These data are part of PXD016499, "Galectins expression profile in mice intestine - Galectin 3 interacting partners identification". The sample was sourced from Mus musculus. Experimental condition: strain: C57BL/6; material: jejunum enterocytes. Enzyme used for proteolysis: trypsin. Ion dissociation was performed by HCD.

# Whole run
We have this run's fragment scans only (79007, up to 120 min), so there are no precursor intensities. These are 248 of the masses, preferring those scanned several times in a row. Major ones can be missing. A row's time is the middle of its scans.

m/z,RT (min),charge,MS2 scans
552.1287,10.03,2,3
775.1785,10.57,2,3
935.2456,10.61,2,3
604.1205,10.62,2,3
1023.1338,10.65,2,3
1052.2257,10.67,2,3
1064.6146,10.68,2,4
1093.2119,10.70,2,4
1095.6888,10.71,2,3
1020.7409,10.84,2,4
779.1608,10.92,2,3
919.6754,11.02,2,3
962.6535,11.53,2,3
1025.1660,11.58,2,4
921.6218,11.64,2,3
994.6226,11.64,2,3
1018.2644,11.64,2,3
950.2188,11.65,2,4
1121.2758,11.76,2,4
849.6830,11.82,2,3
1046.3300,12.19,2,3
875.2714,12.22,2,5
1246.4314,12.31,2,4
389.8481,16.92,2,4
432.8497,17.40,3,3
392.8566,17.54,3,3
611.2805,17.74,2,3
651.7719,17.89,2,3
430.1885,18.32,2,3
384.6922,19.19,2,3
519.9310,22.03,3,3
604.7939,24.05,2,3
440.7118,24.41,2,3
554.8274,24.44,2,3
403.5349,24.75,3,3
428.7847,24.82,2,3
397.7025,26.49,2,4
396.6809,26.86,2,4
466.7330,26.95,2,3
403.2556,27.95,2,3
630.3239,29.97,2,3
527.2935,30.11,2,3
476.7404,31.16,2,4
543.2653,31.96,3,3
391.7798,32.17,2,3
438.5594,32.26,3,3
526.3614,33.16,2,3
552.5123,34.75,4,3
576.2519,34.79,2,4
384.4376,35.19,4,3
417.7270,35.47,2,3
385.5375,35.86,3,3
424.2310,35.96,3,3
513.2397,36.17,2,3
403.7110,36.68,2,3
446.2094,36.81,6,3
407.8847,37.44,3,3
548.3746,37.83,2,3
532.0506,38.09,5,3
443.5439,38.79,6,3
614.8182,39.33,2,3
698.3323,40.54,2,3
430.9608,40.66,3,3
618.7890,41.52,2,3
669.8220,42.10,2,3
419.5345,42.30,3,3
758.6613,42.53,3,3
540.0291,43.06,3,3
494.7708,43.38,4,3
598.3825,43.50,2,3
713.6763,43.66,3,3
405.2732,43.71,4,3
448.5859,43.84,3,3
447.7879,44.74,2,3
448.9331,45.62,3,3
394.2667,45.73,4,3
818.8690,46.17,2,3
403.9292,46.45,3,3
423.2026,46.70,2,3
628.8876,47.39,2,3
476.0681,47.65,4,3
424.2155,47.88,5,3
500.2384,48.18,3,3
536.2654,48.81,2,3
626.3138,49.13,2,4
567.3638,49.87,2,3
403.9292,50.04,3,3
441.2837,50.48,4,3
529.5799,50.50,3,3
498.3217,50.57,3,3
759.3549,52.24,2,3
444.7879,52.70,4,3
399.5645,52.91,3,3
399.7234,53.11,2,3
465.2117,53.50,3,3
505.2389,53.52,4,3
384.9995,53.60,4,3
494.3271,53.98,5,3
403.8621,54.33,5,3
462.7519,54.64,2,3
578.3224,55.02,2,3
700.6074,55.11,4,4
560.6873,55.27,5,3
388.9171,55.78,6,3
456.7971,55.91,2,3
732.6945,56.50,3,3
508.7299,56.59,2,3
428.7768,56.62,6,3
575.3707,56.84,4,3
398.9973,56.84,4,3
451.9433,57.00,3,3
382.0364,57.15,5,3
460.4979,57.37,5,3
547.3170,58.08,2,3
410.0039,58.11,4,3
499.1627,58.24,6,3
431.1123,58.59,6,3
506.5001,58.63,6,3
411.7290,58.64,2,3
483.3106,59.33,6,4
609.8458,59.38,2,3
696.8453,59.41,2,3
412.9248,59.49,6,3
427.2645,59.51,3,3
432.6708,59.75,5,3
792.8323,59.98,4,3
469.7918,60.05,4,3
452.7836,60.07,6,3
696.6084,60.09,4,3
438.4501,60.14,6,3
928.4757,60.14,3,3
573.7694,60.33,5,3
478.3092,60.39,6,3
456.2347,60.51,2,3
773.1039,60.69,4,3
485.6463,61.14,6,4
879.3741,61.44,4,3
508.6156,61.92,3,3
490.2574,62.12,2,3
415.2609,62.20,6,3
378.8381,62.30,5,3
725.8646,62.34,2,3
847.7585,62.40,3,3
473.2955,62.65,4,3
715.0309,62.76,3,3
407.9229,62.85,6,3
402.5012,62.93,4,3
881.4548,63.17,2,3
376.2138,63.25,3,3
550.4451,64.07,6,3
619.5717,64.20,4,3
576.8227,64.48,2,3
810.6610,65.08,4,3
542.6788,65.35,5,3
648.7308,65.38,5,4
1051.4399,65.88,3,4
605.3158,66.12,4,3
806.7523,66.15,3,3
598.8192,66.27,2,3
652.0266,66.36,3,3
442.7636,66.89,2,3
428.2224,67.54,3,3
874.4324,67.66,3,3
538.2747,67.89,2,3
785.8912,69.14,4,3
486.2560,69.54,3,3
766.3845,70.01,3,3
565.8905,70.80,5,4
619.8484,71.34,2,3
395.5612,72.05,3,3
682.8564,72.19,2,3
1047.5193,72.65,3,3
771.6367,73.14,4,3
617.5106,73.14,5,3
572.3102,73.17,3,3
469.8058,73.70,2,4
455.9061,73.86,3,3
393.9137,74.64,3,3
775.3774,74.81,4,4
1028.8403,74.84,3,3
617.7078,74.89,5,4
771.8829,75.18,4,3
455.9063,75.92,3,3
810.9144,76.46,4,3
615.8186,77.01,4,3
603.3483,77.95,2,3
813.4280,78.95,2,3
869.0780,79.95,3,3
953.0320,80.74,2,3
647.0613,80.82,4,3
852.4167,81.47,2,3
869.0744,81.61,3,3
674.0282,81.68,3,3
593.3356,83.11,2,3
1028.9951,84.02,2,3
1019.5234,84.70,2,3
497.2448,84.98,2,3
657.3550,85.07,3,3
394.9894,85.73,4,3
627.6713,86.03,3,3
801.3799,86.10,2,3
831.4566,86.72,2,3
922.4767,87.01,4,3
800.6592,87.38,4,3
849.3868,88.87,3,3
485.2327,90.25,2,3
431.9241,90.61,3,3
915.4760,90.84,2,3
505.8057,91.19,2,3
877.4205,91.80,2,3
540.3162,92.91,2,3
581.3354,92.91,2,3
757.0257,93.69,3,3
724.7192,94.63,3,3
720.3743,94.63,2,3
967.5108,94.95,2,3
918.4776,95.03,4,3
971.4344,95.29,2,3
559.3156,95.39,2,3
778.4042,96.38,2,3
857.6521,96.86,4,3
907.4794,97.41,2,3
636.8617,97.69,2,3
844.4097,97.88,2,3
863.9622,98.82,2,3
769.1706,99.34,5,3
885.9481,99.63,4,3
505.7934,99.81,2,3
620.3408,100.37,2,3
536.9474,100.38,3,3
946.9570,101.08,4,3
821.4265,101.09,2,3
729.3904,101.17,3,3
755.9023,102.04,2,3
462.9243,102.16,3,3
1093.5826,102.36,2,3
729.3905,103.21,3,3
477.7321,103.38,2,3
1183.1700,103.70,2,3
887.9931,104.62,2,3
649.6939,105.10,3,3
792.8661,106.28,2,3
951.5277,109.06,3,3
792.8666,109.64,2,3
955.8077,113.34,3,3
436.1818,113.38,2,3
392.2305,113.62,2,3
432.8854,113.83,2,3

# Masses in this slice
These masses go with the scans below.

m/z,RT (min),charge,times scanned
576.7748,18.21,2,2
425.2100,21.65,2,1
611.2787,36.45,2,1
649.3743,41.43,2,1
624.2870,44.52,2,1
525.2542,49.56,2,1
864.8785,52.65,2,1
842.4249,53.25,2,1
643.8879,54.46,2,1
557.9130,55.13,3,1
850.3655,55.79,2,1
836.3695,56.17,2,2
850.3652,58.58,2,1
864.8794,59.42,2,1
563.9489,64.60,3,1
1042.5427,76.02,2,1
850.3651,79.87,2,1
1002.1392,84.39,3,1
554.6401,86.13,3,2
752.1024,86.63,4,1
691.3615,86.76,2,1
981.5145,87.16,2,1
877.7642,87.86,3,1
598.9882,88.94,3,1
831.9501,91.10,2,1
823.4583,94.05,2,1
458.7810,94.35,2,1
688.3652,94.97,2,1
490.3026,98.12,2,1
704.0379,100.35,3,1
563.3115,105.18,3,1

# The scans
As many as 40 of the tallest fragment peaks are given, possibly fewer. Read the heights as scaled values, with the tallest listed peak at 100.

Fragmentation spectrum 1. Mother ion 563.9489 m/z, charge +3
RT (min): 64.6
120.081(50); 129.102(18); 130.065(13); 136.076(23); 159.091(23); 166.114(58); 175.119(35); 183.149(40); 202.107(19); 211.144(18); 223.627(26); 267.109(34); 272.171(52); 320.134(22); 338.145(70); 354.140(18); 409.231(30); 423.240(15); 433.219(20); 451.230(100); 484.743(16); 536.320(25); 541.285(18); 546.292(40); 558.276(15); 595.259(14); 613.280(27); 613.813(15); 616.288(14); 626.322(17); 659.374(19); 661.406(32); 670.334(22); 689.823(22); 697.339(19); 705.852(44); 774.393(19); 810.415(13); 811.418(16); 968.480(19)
Labelled peaks:
mz,ion
175.119,y1 +R
166.114,y2²⁺ +R
223.627,y3²⁺ +D
616.288,y10²⁺
689.823,y11²⁺ +F
810.415,b6
558.276,precursor-NH3³⁺
120.081,imm. F
136.076,imm. Y
Interpretation: (+42.01)-RLFYSTFATDDRR, 80%; or none of these, 20%

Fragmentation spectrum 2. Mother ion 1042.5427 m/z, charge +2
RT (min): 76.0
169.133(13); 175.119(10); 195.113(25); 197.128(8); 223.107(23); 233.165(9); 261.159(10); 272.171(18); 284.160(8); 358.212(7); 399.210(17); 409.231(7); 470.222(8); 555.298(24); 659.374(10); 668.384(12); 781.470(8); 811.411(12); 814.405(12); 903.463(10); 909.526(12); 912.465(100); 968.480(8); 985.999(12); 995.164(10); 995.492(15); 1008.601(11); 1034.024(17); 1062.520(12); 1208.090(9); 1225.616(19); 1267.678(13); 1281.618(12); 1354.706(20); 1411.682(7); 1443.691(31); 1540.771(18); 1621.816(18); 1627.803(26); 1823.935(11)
Labelled peaks:
mz,ion
175.119,y1 +R
399.210,y3 +SH
555.298,y5 +GV
668.384,y6 +L
781.470,y7 +L
909.526,y8 +Q
1008.601,y9 +V
1267.678,y12 +GSD
1354.706,y13 +S
1540.771,y15 +GE
1627.803,y16 +S
814.405,y16²⁺
1823.935,y18 +PV
912.465,y18²⁺
985.999,y19²⁺ +F
261.159,b2 +IF
358.212,b3 +P
903.463,y18-H2O²⁺
233.165,a2
1034.024,precursor-NH3²⁺
169.133,PV-CO internal
197.128,PV internal
284.160,PVS internal
470.222,PVSGE internal
Interpretation: IFPVSGESGSDVQLLGVSHR, 99%

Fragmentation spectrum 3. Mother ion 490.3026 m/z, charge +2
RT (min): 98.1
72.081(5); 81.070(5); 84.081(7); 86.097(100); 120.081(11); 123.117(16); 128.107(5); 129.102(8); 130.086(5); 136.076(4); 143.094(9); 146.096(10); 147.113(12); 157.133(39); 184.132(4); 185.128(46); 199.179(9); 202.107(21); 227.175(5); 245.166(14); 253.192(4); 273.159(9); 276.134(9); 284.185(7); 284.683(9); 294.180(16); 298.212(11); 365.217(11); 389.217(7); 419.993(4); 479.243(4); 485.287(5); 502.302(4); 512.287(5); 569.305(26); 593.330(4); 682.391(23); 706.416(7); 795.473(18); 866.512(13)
Labelled peaks:
mz,ion
147.113,y1 +K
294.180,y2 +F
365.217,y3 +A
512.287,y4 +F
569.305,y5 +G
682.391,y6 +L
795.473,y7 +I
866.512,y8 +A
185.128,b2 +IA
298.212,b3 +I
129.102,y1-H2O
130.086,y1-NH3
157.133,a2
199.179,IL-CO internal
227.175,IL internal
276.134,GFA internal
389.217,LGFA internal
84.081,imm. K-NH3
86.097,imm. L/I
120.081,imm. F
Interpretation: IAILGFAFK, 99%

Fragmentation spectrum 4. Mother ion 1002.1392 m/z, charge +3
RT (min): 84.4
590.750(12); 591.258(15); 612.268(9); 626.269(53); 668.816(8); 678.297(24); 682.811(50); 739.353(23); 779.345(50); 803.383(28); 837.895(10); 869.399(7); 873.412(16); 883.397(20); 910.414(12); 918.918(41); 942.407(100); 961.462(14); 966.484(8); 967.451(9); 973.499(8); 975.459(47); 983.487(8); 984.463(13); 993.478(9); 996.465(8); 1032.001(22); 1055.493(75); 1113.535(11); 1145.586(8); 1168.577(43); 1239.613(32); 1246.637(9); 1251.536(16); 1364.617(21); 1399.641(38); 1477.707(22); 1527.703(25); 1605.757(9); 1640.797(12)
Labelled peaks:
mz,ion
678.297,y6
779.345,y7 +T
942.407,y8 +Y
1055.493,y9 +L
1168.577,y10 +L
1239.613,y11 +A
1399.641,y12 +C(+57.02)
1527.703,y13 +Q
1640.797,y14 +L
590.750,b10²⁺
1251.536,b11 +A
626.269,b11²⁺
1364.617,b12 +L
682.811,b12²⁺
1477.707,b13 +L
739.353,b13²⁺
1605.757,b14 +Q
803.383,b14²⁺
883.397,b15²⁺ +C(+57.02)
918.918,b16²⁺ +A
975.459,b17²⁺ +L
1032.001,b18²⁺ +L
1113.535,b19²⁺ +Y
996.465,precursor-NH3³⁺
Interpretation: HDDRLNEENGALLQC(+57.02)ALLYTSC(+57.02)AGQR, 90%

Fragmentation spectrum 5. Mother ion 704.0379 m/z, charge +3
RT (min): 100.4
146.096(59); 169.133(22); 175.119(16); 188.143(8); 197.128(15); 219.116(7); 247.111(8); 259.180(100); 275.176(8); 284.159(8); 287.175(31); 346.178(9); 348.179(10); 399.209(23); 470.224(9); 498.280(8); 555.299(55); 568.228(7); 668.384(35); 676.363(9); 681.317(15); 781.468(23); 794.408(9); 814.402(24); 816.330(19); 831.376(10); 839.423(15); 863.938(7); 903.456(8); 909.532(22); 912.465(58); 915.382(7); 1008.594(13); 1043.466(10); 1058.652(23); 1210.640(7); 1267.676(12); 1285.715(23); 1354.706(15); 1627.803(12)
Compared with scan 2, this peptide measures about 26.02 Da heavier. Recurring here: that scan's y7, y8, y9, y12, y13, y16, y16²⁺ and y18²⁺. Moved by the same mass: scan 2's b2 to 287.175.
Labelled peaks:
mz,ion
175.119,y1 +R
399.209,y3 +SH
498.280,y4 +V
555.299,y5 +G
668.384,y6 +L
781.468,y7 +L
909.532,y8 +Q
1008.594,y9 +V
1267.676,y12 +GSD
1354.706,y13 +S
1627.803,y16 +SGE
814.402,y16²⁺
863.938,y17²⁺ +V
912.465,y18²⁺ +P
287.175,b2 +(+26.02)-IF
903.456,y18-H2O²⁺
259.180,a2
169.133,PV-CO internal
197.128,PV internal
284.159,PVS internal
470.224,PVSGE internal
Interpretation: (+26.02)-IFPVSGESGSDVQLLGVSHR, 75%; or none of these, 25%

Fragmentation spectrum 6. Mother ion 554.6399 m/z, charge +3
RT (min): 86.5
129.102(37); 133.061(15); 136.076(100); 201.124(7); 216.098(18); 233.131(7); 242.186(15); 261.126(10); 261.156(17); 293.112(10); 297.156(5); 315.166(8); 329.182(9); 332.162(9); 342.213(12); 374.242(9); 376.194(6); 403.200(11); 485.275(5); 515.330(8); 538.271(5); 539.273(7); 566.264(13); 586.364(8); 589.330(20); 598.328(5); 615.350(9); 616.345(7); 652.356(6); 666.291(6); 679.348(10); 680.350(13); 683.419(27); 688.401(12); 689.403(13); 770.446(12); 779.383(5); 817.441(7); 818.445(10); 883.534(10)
Labelled peaks:
mz,ion
515.330,y4
586.364,y5 +A
683.419,y6 +P
342.213,y6²⁺
770.446,y7 +S
883.534,y8 +L
666.291,b6
136.076,imm. Y
Interpretation: INAGM(+15.99)YILSPAVLQR, 90%
Another precursor seems to contribute: M(+15.99)LAAYLYEVSQLKN/3 at m/z 553.62, with y1 133.061, b2 261.126, y2 261.156, b3 332.162, y3 374.242, b4 403.200, b5 566.264, y5 589.330, b6 679.348, y6 688.401, y7 817.441

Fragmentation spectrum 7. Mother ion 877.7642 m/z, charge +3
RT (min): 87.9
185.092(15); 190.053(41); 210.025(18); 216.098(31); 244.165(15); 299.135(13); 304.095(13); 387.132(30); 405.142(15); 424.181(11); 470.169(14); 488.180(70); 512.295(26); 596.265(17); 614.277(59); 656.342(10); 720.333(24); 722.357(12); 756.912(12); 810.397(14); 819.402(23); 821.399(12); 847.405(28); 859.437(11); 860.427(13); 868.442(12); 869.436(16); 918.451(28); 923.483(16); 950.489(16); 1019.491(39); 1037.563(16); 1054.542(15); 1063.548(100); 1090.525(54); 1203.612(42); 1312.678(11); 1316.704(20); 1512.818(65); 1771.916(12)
Labelled peaks:
mz,ion
512.295,y4
847.405,y7 +GYD
918.451,y8 +A
1019.491,y9 +T
1090.525,y10 +A
1203.612,y11 +L
1316.704,y12 +I
1512.818,y14 +PV
756.912,y14²⁺
1771.916,y17 +GSD
1063.548,y21²⁺
190.053,b1 +(+42.01)-M(+15.99)
304.095,b2 +N
405.142,b3 +T
1054.542,y21-H2O²⁺
387.132,b3-H2O
488.180,b4-H2O
596.265,b6-CH4SO
216.098,NT internal
Interpretation: (+42.01)-M(+15.99)NTTPGTVGSDPVILATAGYDHTVR, 99%

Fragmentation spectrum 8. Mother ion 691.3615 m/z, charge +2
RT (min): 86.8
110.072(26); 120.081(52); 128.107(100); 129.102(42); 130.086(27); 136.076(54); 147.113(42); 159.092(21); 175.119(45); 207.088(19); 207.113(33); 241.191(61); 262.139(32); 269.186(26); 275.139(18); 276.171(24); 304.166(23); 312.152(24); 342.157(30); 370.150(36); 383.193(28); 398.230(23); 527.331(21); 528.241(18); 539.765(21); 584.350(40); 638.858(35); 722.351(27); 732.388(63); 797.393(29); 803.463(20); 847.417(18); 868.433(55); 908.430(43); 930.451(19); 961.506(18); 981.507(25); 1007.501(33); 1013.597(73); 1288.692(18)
Labelled peaks:
mz,ion
175.119,y1 +R
797.393,y6
868.433,y7 +A
981.507,y8 +I
732.388,b7
312.152,b3-H2O
383.193,b4-H2O
128.107,a1
120.081,imm. F
136.076,imm. Y
Interpretation: (+42.01)-LSSAIAFTYNPR, 35%; or none of these, 65%

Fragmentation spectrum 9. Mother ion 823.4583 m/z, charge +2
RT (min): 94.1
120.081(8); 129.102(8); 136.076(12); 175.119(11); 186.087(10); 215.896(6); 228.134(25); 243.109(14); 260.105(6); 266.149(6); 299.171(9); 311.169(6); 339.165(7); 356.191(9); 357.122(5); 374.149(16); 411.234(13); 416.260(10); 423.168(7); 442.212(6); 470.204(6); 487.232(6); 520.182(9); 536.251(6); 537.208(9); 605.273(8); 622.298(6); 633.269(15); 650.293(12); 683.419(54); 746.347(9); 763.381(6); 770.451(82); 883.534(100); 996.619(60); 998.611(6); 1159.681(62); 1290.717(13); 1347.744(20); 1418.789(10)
Relative to scan 6, the neutral mass is about 16.00 Da lighter. Shared peaks include that scan's y6, y7 and y8. Shifted by that mass: that scan's b6 to 650.293.
Labelled peaks:
mz,ion
175.119,y1 +R
416.260,y3 +LQ
683.419,y6 +PAV
770.451,y7 +S
883.534,y8 +L
996.619,y9 +I
1159.681,y10 +Y
1290.717,y11 +M
1347.744,y12 +G
1418.789,y13 +A
228.134,b2 +IN
299.171,b3 +A
356.191,b4 +G
487.232,b5 +M
650.293,b6 +Y
763.381,b7 +I
339.165,b4-NH3
470.204,b5-NH3
633.269,b6-NH3
746.347,b7-NH3
622.298,a6
186.087,NA internal
243.109,NAG internal
260.105,AGM internal
374.149,NAGM internal
423.168,AGMY internal
136.076,imm. Y
Interpretation: INAGMYILSPAVLQR, 98%

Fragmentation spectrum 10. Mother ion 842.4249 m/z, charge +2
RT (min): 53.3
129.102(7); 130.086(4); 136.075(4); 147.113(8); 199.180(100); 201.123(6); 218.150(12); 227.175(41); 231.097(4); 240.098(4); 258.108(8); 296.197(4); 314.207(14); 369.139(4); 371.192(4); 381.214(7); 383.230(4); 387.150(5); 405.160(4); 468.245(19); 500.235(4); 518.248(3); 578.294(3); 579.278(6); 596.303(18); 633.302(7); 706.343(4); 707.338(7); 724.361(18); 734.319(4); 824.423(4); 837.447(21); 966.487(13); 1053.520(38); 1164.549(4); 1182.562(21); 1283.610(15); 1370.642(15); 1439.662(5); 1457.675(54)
Labelled peaks:
mz,ion
147.113,y1 +K
218.150,y2 +A
381.214,y3 +Y
468.245,y4 +S
596.303,y5 +Q
724.361,y6 +Q
837.447,y7 +L
966.487,y8 +E
1053.520,y9 +S
1182.562,y10 +E
1283.610,y11 +T
1370.642,y12 +S
1457.675,y13 +S
227.175,b2 +LI
314.207,b3 +S
129.102,y1-H2O
130.086,y1-NH3
201.123,y2-NH3
578.294,y5-H2O
579.278,y5-NH3
707.338,y6-NH3
1164.549,y10-H2O
633.302,y11-H2O²⁺
1439.662,y13-H2O
296.197,b3-H2O
383.230,b4-H2O
199.180,a2
231.097,TE internal
371.192,ELQ internal
405.160,SSTE internal
136.075,imm. Y
Interpretation: LISSTESELQQSYAK, 99%

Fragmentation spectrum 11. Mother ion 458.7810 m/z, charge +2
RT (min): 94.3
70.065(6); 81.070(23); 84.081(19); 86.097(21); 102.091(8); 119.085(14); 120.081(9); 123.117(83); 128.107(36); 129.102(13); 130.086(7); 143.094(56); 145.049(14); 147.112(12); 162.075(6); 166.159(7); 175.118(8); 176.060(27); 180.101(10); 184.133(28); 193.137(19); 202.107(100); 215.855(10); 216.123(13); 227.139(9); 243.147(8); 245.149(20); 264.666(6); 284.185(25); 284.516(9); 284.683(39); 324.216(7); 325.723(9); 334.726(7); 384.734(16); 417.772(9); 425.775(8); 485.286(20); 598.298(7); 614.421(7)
Labelled peaks:
mz,ion
147.112,y1 +K
614.421,y5
129.102,y1-H2O
130.086,y1-NH3
128.107,a1
84.081,imm. K-NH3
86.097,imm. L/I
Interpretation: (+42.01)-LM(+15.99)LLQIK, 30%; or none of these, 70%

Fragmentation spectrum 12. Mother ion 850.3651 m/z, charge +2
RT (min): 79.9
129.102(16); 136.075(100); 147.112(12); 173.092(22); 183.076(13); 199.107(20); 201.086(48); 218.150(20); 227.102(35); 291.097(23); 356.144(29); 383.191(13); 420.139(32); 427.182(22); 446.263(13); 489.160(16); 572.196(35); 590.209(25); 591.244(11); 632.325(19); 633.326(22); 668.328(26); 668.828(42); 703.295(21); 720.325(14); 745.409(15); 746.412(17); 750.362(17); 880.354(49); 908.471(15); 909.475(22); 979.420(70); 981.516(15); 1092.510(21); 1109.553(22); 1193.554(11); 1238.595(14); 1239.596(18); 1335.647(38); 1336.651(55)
Labelled peaks:
mz,ion
720.325,y7
880.354,y8 +C(+57.02)
979.420,y9 +V
1092.510,y10 +I
1193.554,y11 +T
291.097,b2 +(+27.99)-FD
420.139,b3 +E
489.160,b4-H2O
590.209,b5-H2O
703.295,b6-H2O
Interpretation: (+27.99)-FDESTIVC(+57.02)NTSEGGR, 80%; or none of these, 20%

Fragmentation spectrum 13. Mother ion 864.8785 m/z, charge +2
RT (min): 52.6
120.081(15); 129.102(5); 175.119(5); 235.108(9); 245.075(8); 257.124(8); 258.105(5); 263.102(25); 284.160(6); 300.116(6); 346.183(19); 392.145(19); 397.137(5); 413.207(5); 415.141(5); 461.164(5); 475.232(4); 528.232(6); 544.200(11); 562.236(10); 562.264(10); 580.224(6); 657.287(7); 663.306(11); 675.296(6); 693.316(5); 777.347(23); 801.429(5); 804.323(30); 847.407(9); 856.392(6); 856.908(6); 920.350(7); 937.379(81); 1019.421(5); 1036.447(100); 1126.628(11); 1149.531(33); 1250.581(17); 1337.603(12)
Labelled peaks: no ion series assigned
Interpretation: unknown

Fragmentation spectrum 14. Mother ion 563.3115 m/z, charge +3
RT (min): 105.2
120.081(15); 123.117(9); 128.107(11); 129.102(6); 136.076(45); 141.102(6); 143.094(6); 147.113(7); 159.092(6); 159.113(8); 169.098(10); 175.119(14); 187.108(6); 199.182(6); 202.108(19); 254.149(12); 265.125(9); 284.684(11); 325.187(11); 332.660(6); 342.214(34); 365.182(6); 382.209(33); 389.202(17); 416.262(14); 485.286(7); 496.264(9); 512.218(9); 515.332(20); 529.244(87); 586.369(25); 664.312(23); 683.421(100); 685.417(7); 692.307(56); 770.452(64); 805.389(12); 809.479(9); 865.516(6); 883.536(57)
Against scan 6, the neutral mass is about 26.01 Da heavier. Shared peaks include that scan's y4, y5, y6, y6²⁺, y7 and y8. Moved by the same mass: scan 6's b6 to 692.307.
Labelled peaks:
mz,ion
175.119,y1 +R
416.262,y3 +LQ
515.332,y4 +V
586.369,y5 +A
683.421,y6 +P
342.214,y6²⁺
770.452,y7 +S
883.536,y8 +L
254.149,b2 +(+26.02)-IN
325.187,b3 +A
382.209,b4 +G
529.244,b5 +M(+15.99)
692.307,b6 +Y
805.389,b7 +I
365.182,b4-NH3
512.218,b5-NH3
664.312,a6
141.102,PA-CO internal
169.098,PA internal
136.076,imm. Y
Interpretation: (+26.02)-INAGM(+15.99)YILSPAVLQR, 90%

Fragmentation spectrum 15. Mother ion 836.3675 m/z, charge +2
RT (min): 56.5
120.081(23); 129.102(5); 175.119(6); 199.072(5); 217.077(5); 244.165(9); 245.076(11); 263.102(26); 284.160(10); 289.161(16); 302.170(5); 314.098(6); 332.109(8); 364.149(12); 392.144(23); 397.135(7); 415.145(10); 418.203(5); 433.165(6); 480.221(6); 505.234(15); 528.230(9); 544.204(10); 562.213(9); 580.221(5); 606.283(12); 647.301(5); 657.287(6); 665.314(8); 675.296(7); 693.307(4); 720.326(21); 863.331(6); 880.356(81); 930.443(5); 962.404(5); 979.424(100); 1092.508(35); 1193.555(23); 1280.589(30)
Labelled peaks:
mz,ion
175.119,y1 +R
289.161,y3 +GG
418.203,y4 +E
505.234,y5 +S
606.283,y6 +T
720.326,y7 +N
880.356,y8 +C(+57.02)
979.424,y9 +V
1092.508,y10 +I
1193.555,y11 +T
1280.589,y12 +S
263.102,b2 +FD
392.144,b3 +E
580.221,b5 +ST
693.307,b6 +I
863.331,y8-NH3
962.404,y9-NH3
562.213,b5-H2O
675.296,b6-H2O
364.149,a3
665.314,a6
245.076,DE internal
284.160,STI-H2O internal
302.170,STI internal
314.098,DES-H2O internal
332.109,DES internal
120.081,imm. F
Interpretation: FDESTIVC(+57.02)NTSEGGR, 99%

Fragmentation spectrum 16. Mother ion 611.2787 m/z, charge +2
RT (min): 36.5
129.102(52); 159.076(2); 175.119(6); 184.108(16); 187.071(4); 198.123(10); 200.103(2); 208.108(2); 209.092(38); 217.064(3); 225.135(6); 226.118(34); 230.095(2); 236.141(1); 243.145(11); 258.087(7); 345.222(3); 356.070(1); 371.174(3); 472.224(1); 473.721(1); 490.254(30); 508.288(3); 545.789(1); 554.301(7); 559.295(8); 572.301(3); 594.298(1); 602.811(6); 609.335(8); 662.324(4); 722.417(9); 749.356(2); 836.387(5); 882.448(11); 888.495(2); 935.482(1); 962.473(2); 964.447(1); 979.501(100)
Labelled peaks:
mz,ion
175.119,y1 +R
662.324,y6
749.356,y7 +S
836.387,y8 +S
964.447,y9 +Q
187.071,b2 +DA
473.721,y9-H2O²⁺
159.076,a2
Interpretation: DAAQSSPAFGDR, 90%

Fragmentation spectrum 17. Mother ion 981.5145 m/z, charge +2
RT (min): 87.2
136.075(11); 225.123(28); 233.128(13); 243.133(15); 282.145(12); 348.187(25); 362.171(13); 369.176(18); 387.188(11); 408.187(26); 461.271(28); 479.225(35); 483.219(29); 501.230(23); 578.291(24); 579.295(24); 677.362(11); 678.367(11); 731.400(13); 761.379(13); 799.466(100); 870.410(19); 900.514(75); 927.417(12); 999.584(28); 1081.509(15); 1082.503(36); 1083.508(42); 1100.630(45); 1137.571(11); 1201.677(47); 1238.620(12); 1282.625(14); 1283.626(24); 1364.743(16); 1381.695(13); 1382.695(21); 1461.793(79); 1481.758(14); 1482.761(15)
Labelled peaks:
mz,ion
348.187,y3 +NSK
461.271,y4 +I
799.466,y7 +PQI
900.514,y8 +T
999.584,y9 +V
1100.630,y10 +T
1201.677,y11 +T
1364.743,y12 +Y
1461.793,y13 +P
731.400,y13²⁺
243.133,b2 +(+42.01)-LS
387.188,b4 +GS
501.230,b5 +N
225.123,b2-H2O
282.145,b3-H2O
369.176,b4-H2O
483.219,b5-H2O
362.171,PYT internal
136.075,imm. Y
Interpretation: (+42.01)-LSGSNPYTTVTPQIINSK, 80%; or none of these, 20%

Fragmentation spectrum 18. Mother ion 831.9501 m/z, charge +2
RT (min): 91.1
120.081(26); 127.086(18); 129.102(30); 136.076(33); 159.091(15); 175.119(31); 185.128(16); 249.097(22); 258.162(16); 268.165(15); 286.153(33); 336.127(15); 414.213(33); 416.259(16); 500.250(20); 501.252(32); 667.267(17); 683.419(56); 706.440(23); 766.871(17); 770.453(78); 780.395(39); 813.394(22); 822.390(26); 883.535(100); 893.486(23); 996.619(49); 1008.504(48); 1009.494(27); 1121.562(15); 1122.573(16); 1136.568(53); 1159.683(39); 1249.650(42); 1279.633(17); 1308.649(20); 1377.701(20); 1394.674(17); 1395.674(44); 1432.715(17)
Relative to scan 6, the neutral mass is about 0.99 Da heavier. Recurring here: that scan's y6, y7 and y8.
Labelled peaks:
mz,ion
175.119,y1 +R
416.259,y3 +LQ
683.419,y6 +PAV
770.453,y7 +S
883.535,y8 +L
996.619,y9 +I
1159.683,y10 +Y
286.153,y2-NH3
268.165,PAV internal
136.076,imm. Y
Interpretation: IN(+0.98)AGM(+15.99)YILSPAVLQR, 95%

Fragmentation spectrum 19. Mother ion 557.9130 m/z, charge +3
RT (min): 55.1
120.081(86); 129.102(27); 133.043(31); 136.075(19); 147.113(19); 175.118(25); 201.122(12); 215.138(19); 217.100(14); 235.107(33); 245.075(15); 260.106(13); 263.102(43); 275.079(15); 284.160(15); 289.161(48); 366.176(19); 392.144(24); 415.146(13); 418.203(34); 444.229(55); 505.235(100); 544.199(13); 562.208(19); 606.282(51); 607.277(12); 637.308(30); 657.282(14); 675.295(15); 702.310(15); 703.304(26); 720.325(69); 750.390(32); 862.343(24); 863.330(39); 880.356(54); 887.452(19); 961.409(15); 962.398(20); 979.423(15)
The same neutral mass as scan 15, in a different charge state. Shared peaks include that scan's y1, y3, y4, y5, y6, y7, y8 and y9.
Labelled peaks:
mz,ion
175.118,y1 +R
289.161,y3 +GG
418.203,y4 +E
505.235,y5 +S
606.282,y6 +T
720.325,y7 +N
880.356,y8 +C(+57.02)
979.423,y9 +V
263.102,b2 +FD
392.144,b3 +E
702.310,y7-H2O
703.304,y7-NH3
862.343,y8-H2O
863.330,y8-NH3
961.409,y9-H2O
962.398,y9-NH3
562.208,b5-H2O
675.295,b6-H2O
235.107,a2
215.138,TI internal
245.075,DE internal
260.106,VC(+57.02) internal
275.079,C(+57.02)N internal
120.081,imm. F
133.043,imm. C(cam)
Interpretation: FDESTIVC(+57.02)NTSEGGR, 99%
Another precursor seems to contribute: VEHIEWFR/2 at m/z 558.29, with b3 366.176, y4 637.308, y5 750.390, y6 887.452

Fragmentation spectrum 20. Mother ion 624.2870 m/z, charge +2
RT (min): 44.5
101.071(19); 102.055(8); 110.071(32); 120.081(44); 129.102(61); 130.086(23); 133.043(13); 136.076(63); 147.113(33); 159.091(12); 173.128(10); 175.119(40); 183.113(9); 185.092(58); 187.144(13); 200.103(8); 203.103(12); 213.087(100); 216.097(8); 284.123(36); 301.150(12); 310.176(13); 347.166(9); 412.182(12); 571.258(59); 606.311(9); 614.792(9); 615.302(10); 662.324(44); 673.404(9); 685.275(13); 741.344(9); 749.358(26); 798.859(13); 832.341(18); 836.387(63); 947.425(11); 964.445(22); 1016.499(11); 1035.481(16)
Against scan 16, this peptide measures about 26.02 Da heavier. Recurring here: that scan's y1, y6, y7, y8 and y9. Shifted by that mass: that scan's b2 to 213.087.
Labelled peaks:
mz,ion
175.119,y1 +R
347.166,y3 +GD
662.324,y6 +PAF
749.358,y7 +S
836.387,y8 +S
964.445,y9 +Q
1035.481,y10 +A
213.087,b2 +(+26.02)-DA
284.123,b3 +A
412.182,b4 +Q
947.425,y9-NH3
185.092,a2
200.103,AQ internal
216.097,QS internal
101.071,imm. Q
120.081,imm. F
Interpretation: (+26.02)-DAAQSSPAFGDR, 85%; or none of these, 15%

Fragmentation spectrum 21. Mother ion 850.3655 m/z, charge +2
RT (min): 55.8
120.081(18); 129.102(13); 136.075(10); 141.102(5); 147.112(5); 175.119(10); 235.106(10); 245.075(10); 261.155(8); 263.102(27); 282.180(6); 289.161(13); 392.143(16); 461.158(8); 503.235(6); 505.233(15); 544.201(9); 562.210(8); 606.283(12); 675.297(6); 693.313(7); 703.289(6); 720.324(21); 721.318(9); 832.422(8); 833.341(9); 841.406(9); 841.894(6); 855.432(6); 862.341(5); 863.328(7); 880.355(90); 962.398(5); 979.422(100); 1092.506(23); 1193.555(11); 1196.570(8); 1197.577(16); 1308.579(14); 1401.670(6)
Relative to scan 15, the neutral mass is about 28.00 Da heavier. Recurring here: that scan's y3, y5, y6, y7, y8, y9, y10 and y11. Shifted by that mass: that scan's y12 to 1308.579.
Labelled peaks:
mz,ion
175.119,y1 +R
289.161,y3 +GG
505.233,y5 +SE
606.283,y6 +T
720.324,y7 +N
880.355,y8 +C(+57.02)
979.422,y9 +V
1092.506,y10 +I
1193.555,y11 +T
1308.579,y12 +S(+27.99)
263.102,b2 +FD
392.143,b3 +E
862.341,y8-H2O
863.328,y8-NH3
703.289,b6-H2O
235.106,a2
245.075,DE internal
120.081,imm. F
Interpretation: FDES(+27.99)TIVC(+57.02)NTSEGGR, 90%

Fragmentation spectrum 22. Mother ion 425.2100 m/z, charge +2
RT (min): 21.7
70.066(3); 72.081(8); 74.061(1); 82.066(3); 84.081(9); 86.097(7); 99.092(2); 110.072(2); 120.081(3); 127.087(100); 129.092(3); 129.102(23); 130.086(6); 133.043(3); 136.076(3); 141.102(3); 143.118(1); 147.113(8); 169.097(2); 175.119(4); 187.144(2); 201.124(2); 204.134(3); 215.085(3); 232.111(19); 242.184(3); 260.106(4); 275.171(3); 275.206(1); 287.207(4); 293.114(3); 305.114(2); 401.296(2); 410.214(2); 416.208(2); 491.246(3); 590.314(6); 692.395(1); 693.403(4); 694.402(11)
Labelled peaks:
mz,ion
147.113,y1 +K
204.134,y2 +G
275.171,y3 +A
491.246,y5 +SE
590.314,y6 +V
260.106,b2 +C(+57.02)V
129.102,y1-H2O
130.086,y1-NH3
133.043,a1
232.111,a2
416.208,precursor-H2O²⁺
72.081,imm. V
84.081,imm. K-NH3
Interpretation: C(+57.02)VVSEAGK, 99%

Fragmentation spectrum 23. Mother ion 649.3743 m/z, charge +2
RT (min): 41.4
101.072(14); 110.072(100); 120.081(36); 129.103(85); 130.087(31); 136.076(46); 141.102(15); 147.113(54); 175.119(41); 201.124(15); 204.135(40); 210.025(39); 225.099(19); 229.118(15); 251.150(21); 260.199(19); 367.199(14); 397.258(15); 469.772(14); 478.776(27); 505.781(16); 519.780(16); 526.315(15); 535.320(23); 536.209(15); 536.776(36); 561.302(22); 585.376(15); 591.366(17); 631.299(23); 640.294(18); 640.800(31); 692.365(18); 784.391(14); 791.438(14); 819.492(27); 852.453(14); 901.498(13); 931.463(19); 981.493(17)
Labelled peaks:
mz,ion
147.113,y1 +K
260.199,y2 +L
397.258,y3 +H
819.492,y7
478.776,y8²⁺ +H
535.320,y9²⁺ +I
229.118,b2 +LD
901.498,b8
519.780,b9²⁺ +H
129.103,y1-H2O
130.087,y1-NH3
469.772,y8-H2O²⁺
526.315,y9-H2O²⁺
201.124,a2
110.072,imm. H
Interpretation: LDIHTLAHHLK, 99%

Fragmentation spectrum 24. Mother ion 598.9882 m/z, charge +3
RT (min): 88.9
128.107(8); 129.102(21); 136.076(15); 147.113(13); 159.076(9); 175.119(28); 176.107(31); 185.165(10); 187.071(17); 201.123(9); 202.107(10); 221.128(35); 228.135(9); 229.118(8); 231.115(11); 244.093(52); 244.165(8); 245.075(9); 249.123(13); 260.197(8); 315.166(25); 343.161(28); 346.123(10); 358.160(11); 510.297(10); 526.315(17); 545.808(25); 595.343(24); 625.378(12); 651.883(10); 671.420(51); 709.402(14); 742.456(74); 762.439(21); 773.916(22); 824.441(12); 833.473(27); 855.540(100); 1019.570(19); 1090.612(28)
Labelled peaks:
mz,ion
175.119,y1 +R
526.315,y4 +LTH
625.378,y5 +V
762.439,y6 +H
833.473,y7 +A
1019.570,y9 +SV
510.297,y9²⁺
1090.612,y10 +A
545.808,y10²⁺
595.343,y11²⁺ +V
651.883,y12²⁺ +L
709.402,y13²⁺ +D
773.916,y14²⁺ +E
824.441,y15²⁺ +T
249.123,b2 +FT
231.115,b2-H2O
221.128,a2
346.123,TED internal
358.160,EDL internal
Interpretation: FTEDLVASVAHVLTHR, 99%

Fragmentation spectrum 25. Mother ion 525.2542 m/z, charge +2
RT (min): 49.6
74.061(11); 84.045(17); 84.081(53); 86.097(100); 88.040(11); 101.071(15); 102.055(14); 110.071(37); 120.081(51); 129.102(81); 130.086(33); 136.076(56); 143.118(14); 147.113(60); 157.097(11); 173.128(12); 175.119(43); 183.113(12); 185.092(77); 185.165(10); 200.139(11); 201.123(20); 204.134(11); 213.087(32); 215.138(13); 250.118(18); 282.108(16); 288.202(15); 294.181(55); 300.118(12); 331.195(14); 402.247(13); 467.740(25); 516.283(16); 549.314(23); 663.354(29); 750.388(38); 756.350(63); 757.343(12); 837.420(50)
Labelled peaks:
mz,ion
175.119,y1 +R
288.202,y2 +L
402.247,y3 +N
549.314,y4 +F
663.354,y5 +N
750.388,y6 +S
837.420,y7 +S
467.740,y8²⁺ +P
213.087,b2 +DP
300.118,b3 +S
282.108,b3-H2O
88.040,a1
185.092,a2
86.097,imm. L/I
120.081,imm. F
Interpretation: DPSSNFNLR, 99%

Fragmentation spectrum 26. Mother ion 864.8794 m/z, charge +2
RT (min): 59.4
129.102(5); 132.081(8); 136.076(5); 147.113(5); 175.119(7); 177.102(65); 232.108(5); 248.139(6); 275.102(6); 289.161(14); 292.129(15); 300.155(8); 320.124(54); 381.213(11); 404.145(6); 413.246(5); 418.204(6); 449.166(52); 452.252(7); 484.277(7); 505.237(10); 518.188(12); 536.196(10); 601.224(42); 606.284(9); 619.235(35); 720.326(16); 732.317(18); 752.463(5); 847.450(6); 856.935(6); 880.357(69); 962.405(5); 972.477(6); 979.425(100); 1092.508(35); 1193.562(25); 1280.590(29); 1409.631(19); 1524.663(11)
Against scan 15, the neutral mass is about 57.02 Da heavier. Recurring here: that scan's y5, y6, y7, y8, y9, y10, y11 and y12. Moved by the same mass: scan 15's b2 to 320.124, b3 to 449.166.
Labelled peaks:
mz,ion
175.119,y1 +R
289.161,y3 +GG
418.204,y4 +E
505.237,y5 +S
606.284,y6 +T
720.326,y7 +N
880.357,y8 +C(+57.02)
979.425,y9 +V
1092.508,y10 +I
1193.562,y11 +T
1280.590,y12 +S
1409.631,y13 +E
1524.663,y14 +D
320.124,b2 +(+57.02)-FD
449.166,b3 +E
536.196,b4 +S
962.405,y9-NH3
518.188,b4-H2O
619.235,b5-H2O
732.317,b6-H2O
177.102,a1
292.129,a2
Interpretation: (+57.02)-FDESTIVC(+57.02)NTSEGGR, 85%; or none of these, 15%

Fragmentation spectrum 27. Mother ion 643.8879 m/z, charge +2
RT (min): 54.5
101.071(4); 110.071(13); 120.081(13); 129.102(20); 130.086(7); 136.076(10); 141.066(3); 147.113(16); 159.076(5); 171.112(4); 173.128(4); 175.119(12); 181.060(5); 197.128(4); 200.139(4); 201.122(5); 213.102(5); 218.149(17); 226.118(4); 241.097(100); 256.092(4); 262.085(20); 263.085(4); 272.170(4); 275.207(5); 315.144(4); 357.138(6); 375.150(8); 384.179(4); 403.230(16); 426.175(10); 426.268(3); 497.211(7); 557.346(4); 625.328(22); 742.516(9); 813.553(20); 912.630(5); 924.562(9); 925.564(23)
Labelled peaks:
mz,ion
147.113,y1 +K
275.207,y2 +K
742.516,y7
813.553,y8 +A
159.076,b2 +GT
375.150,b4 +DT
129.102,y1-H2O
130.086,y1-NH3
141.066,b2-H2O
256.092,b3-H2O
357.138,b4-H2O
Interpretation: GTDTVAGIALIKK, 99%

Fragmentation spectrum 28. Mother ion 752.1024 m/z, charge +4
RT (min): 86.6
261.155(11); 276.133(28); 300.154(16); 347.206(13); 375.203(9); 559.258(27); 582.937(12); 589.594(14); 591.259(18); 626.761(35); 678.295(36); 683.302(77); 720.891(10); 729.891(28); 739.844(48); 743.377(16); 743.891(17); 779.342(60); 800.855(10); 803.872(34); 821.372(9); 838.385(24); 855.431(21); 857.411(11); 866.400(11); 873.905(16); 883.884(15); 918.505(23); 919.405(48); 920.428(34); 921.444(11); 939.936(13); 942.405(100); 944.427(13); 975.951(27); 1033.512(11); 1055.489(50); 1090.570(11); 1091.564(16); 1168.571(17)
Relative to scan 4, this peptide measures about 0.98 Da heavier. Shared peaks include that scan's y6, y7, y8, y9 and y10. Moved by the same mass, divided by the ion's charge: that scan's b11²⁺ to 626.761, b12²⁺ to 683.302, b13²⁺ to 739.844, b14²⁺ to 803.872, b15²⁺ to 883.884.
Labelled peaks:
mz,ion
591.259,y5
678.295,y6 +S
779.342,y7 +T
942.405,y8 +Y
1055.489,y9 +L
1168.571,y10 +L
626.761,b11²⁺
683.302,b12²⁺ +L
739.844,b13²⁺ +L
803.872,b14²⁺ +Q
883.884,b15²⁺ +C(+57.02)
589.594,b15³⁺
919.405,b16²⁺ +A
975.951,b17²⁺ +L
944.427,b25³⁺
Interpretation: HDDRLNEEN(+0.98)GALLQC(+57.02)ALLYTSC(+57.02)AGQR, 70%; or HDDRLN(+0.98)EENGALLQC(+57.02)ALLYTSC(+57.02)AGQR, 10%; or none of these, 20%
The peaks do not settle the modification site.

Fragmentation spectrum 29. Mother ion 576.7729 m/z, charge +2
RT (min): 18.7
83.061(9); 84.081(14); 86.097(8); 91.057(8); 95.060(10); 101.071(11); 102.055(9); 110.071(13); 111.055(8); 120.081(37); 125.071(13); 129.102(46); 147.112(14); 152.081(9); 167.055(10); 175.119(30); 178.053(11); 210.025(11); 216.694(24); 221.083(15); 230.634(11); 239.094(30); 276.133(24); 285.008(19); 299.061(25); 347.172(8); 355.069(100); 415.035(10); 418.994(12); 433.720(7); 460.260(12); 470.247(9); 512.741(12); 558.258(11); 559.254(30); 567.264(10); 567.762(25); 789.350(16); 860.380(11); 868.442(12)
Labelled peaks:
mz,ion
175.119,y1 +R
460.260,y3 +RE
512.741,y9²⁺
276.133,b3 +GAF
347.172,b4 +A
558.258,y4-NH3
789.350,y7-NH3
860.380,y8-NH3
111.055,b2-H2O
101.071,a2
567.762,precursor-H2O²⁺
102.055,imm. E
120.081,imm. F
Interpretation: GAFASSGDRER, 99%

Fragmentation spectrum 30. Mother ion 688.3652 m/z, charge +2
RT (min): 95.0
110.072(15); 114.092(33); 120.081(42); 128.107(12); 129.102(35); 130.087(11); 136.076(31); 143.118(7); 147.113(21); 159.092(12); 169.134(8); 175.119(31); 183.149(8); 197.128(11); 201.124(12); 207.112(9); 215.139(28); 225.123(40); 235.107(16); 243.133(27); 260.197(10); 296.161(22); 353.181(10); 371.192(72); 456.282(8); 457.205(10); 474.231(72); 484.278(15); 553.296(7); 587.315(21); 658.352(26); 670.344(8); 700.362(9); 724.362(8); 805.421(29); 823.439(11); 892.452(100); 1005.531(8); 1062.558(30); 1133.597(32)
Labelled peaks:
mz,ion
175.119,y1 +R
474.231,y4 +PSD
587.315,y5 +I
658.352,y6 +A
805.421,y7 +F
892.452,y8 +S
1005.531,y9 +I
1062.558,y10 +G
1133.597,y11 +A
243.133,b2 +(+42.01)-VT
371.192,b4 +AG
484.278,b5 +I
457.205,y4-NH3
225.123,b2-H2O
296.161,b3-H2O
353.181,b4-H2O
553.296,b6-H2O
700.362,b7-H2O
114.092,a1
215.139,a2
456.282,a5
201.124,IS internal
207.112,SF-CO internal
235.107,SF internal
120.081,imm. F
Interpretation: (+42.01)-VTAGISFAIPSDR, 85%; or none of these, 15%

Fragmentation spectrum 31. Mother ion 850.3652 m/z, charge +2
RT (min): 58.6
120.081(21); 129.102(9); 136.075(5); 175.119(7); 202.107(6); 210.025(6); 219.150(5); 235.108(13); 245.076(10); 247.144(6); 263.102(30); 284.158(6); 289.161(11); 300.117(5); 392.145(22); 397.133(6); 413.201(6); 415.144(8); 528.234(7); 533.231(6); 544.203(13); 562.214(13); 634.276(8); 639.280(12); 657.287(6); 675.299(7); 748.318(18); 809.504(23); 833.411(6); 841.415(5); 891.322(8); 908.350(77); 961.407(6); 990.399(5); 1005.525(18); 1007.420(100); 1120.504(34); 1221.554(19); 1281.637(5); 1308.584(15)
The same precursor as scan 21, but 3 min later. A modification may sit on another residue here, which would move the fragments between the two sites. Shared peaks include that scan's b2, b3, y1, y3 and y12.
Labelled peaks:
mz,ion
175.119,y1 +R
289.161,y3 +GG
533.231,y5 +S(+27.99)E
634.276,y6 +T
748.318,y7 +N
908.350,y8 +C(+57.02)
1007.420,y9 +V
1120.504,y10 +I
1221.554,y11 +T
1308.584,y12 +S
263.102,b2 +FD
392.145,b3 +E
891.322,y8-NH3
990.399,y9-NH3
562.214,b5-H2O
675.299,b6-H2O
235.108,a2
245.076,DE internal
120.081,imm. F
Interpretation: FDESTIVC(+57.02)NTS(+27.99)EGGR, 85%; or none of these, 15%

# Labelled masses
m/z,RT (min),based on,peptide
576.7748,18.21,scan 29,GAFASSGDRER
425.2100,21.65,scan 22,C(+57.02)VVSEAGK
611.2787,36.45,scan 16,DAAQSSPAFGDR
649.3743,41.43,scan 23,LDIHTLAHHLK
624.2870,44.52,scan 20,(+26.02)-DAAQSSPAFGDR
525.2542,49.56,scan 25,DPSSNFNLR
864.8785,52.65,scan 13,unassigned
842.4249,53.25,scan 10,LISSTESELQQSYAK
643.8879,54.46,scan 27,GTDTVAGIALIKK
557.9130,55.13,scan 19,FDESTIVC(+57.02)NTSEGGR
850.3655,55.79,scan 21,FDES(+27.99)TIVC(+57.02)NTSEGGR
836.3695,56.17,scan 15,FDESTIVC(+57.02)NTSEGGR
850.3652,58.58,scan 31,FDESTIVC(+57.02)NTS(+27.99)EGGR
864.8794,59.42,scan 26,(+57.02)-FDESTIVC(+57.02)NTSEGGR
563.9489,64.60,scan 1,(+42.01)-RLFYSTFATDDRR (uncertain)
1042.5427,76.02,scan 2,IFPVSGESGSDVQLLGVSHR
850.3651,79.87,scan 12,(+27.99)-FDESTIVC(+57.02)NTSEGGR (uncertain)
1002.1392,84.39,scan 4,HDDRLNEENGALLQC(+57.02)ALLYTSC(+57.02)AGQR
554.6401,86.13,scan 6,INAGM(+15.99)YILSPAVLQR
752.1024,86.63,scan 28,HDDRLNEEN(+0.98)GALLQC(+57.02)ALLYTSC(+57.02)AGQR (uncertain)
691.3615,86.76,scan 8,(+42.01)-LSSAIAFTYNPR (only a guess)
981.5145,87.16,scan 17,(+42.01)-LSGSNPYTTVTPQIINSK (uncertain)
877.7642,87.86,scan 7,(+42.01)-M(+15.99)NTTPGTVGSDPVILATAGYDHTVR
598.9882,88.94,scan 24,FTEDLVASVAHVLTHR
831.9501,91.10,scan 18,IN(+0.98)AGM(+15.99)YILSPAVLQR
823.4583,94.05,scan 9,INAGMYILSPAVLQR
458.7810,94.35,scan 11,(+42.01)-LM(+15.99)LLQIK (only a guess)
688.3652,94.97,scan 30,(+42.01)-VTAGISFAIPSDR
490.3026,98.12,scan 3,IAILGFAFK
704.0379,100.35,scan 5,(+26.02)-IFPVSGESGSDVQLLGVSHR (uncertain)
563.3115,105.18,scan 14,(+26.02)-INAGM(+15.99)YILSPAVLQR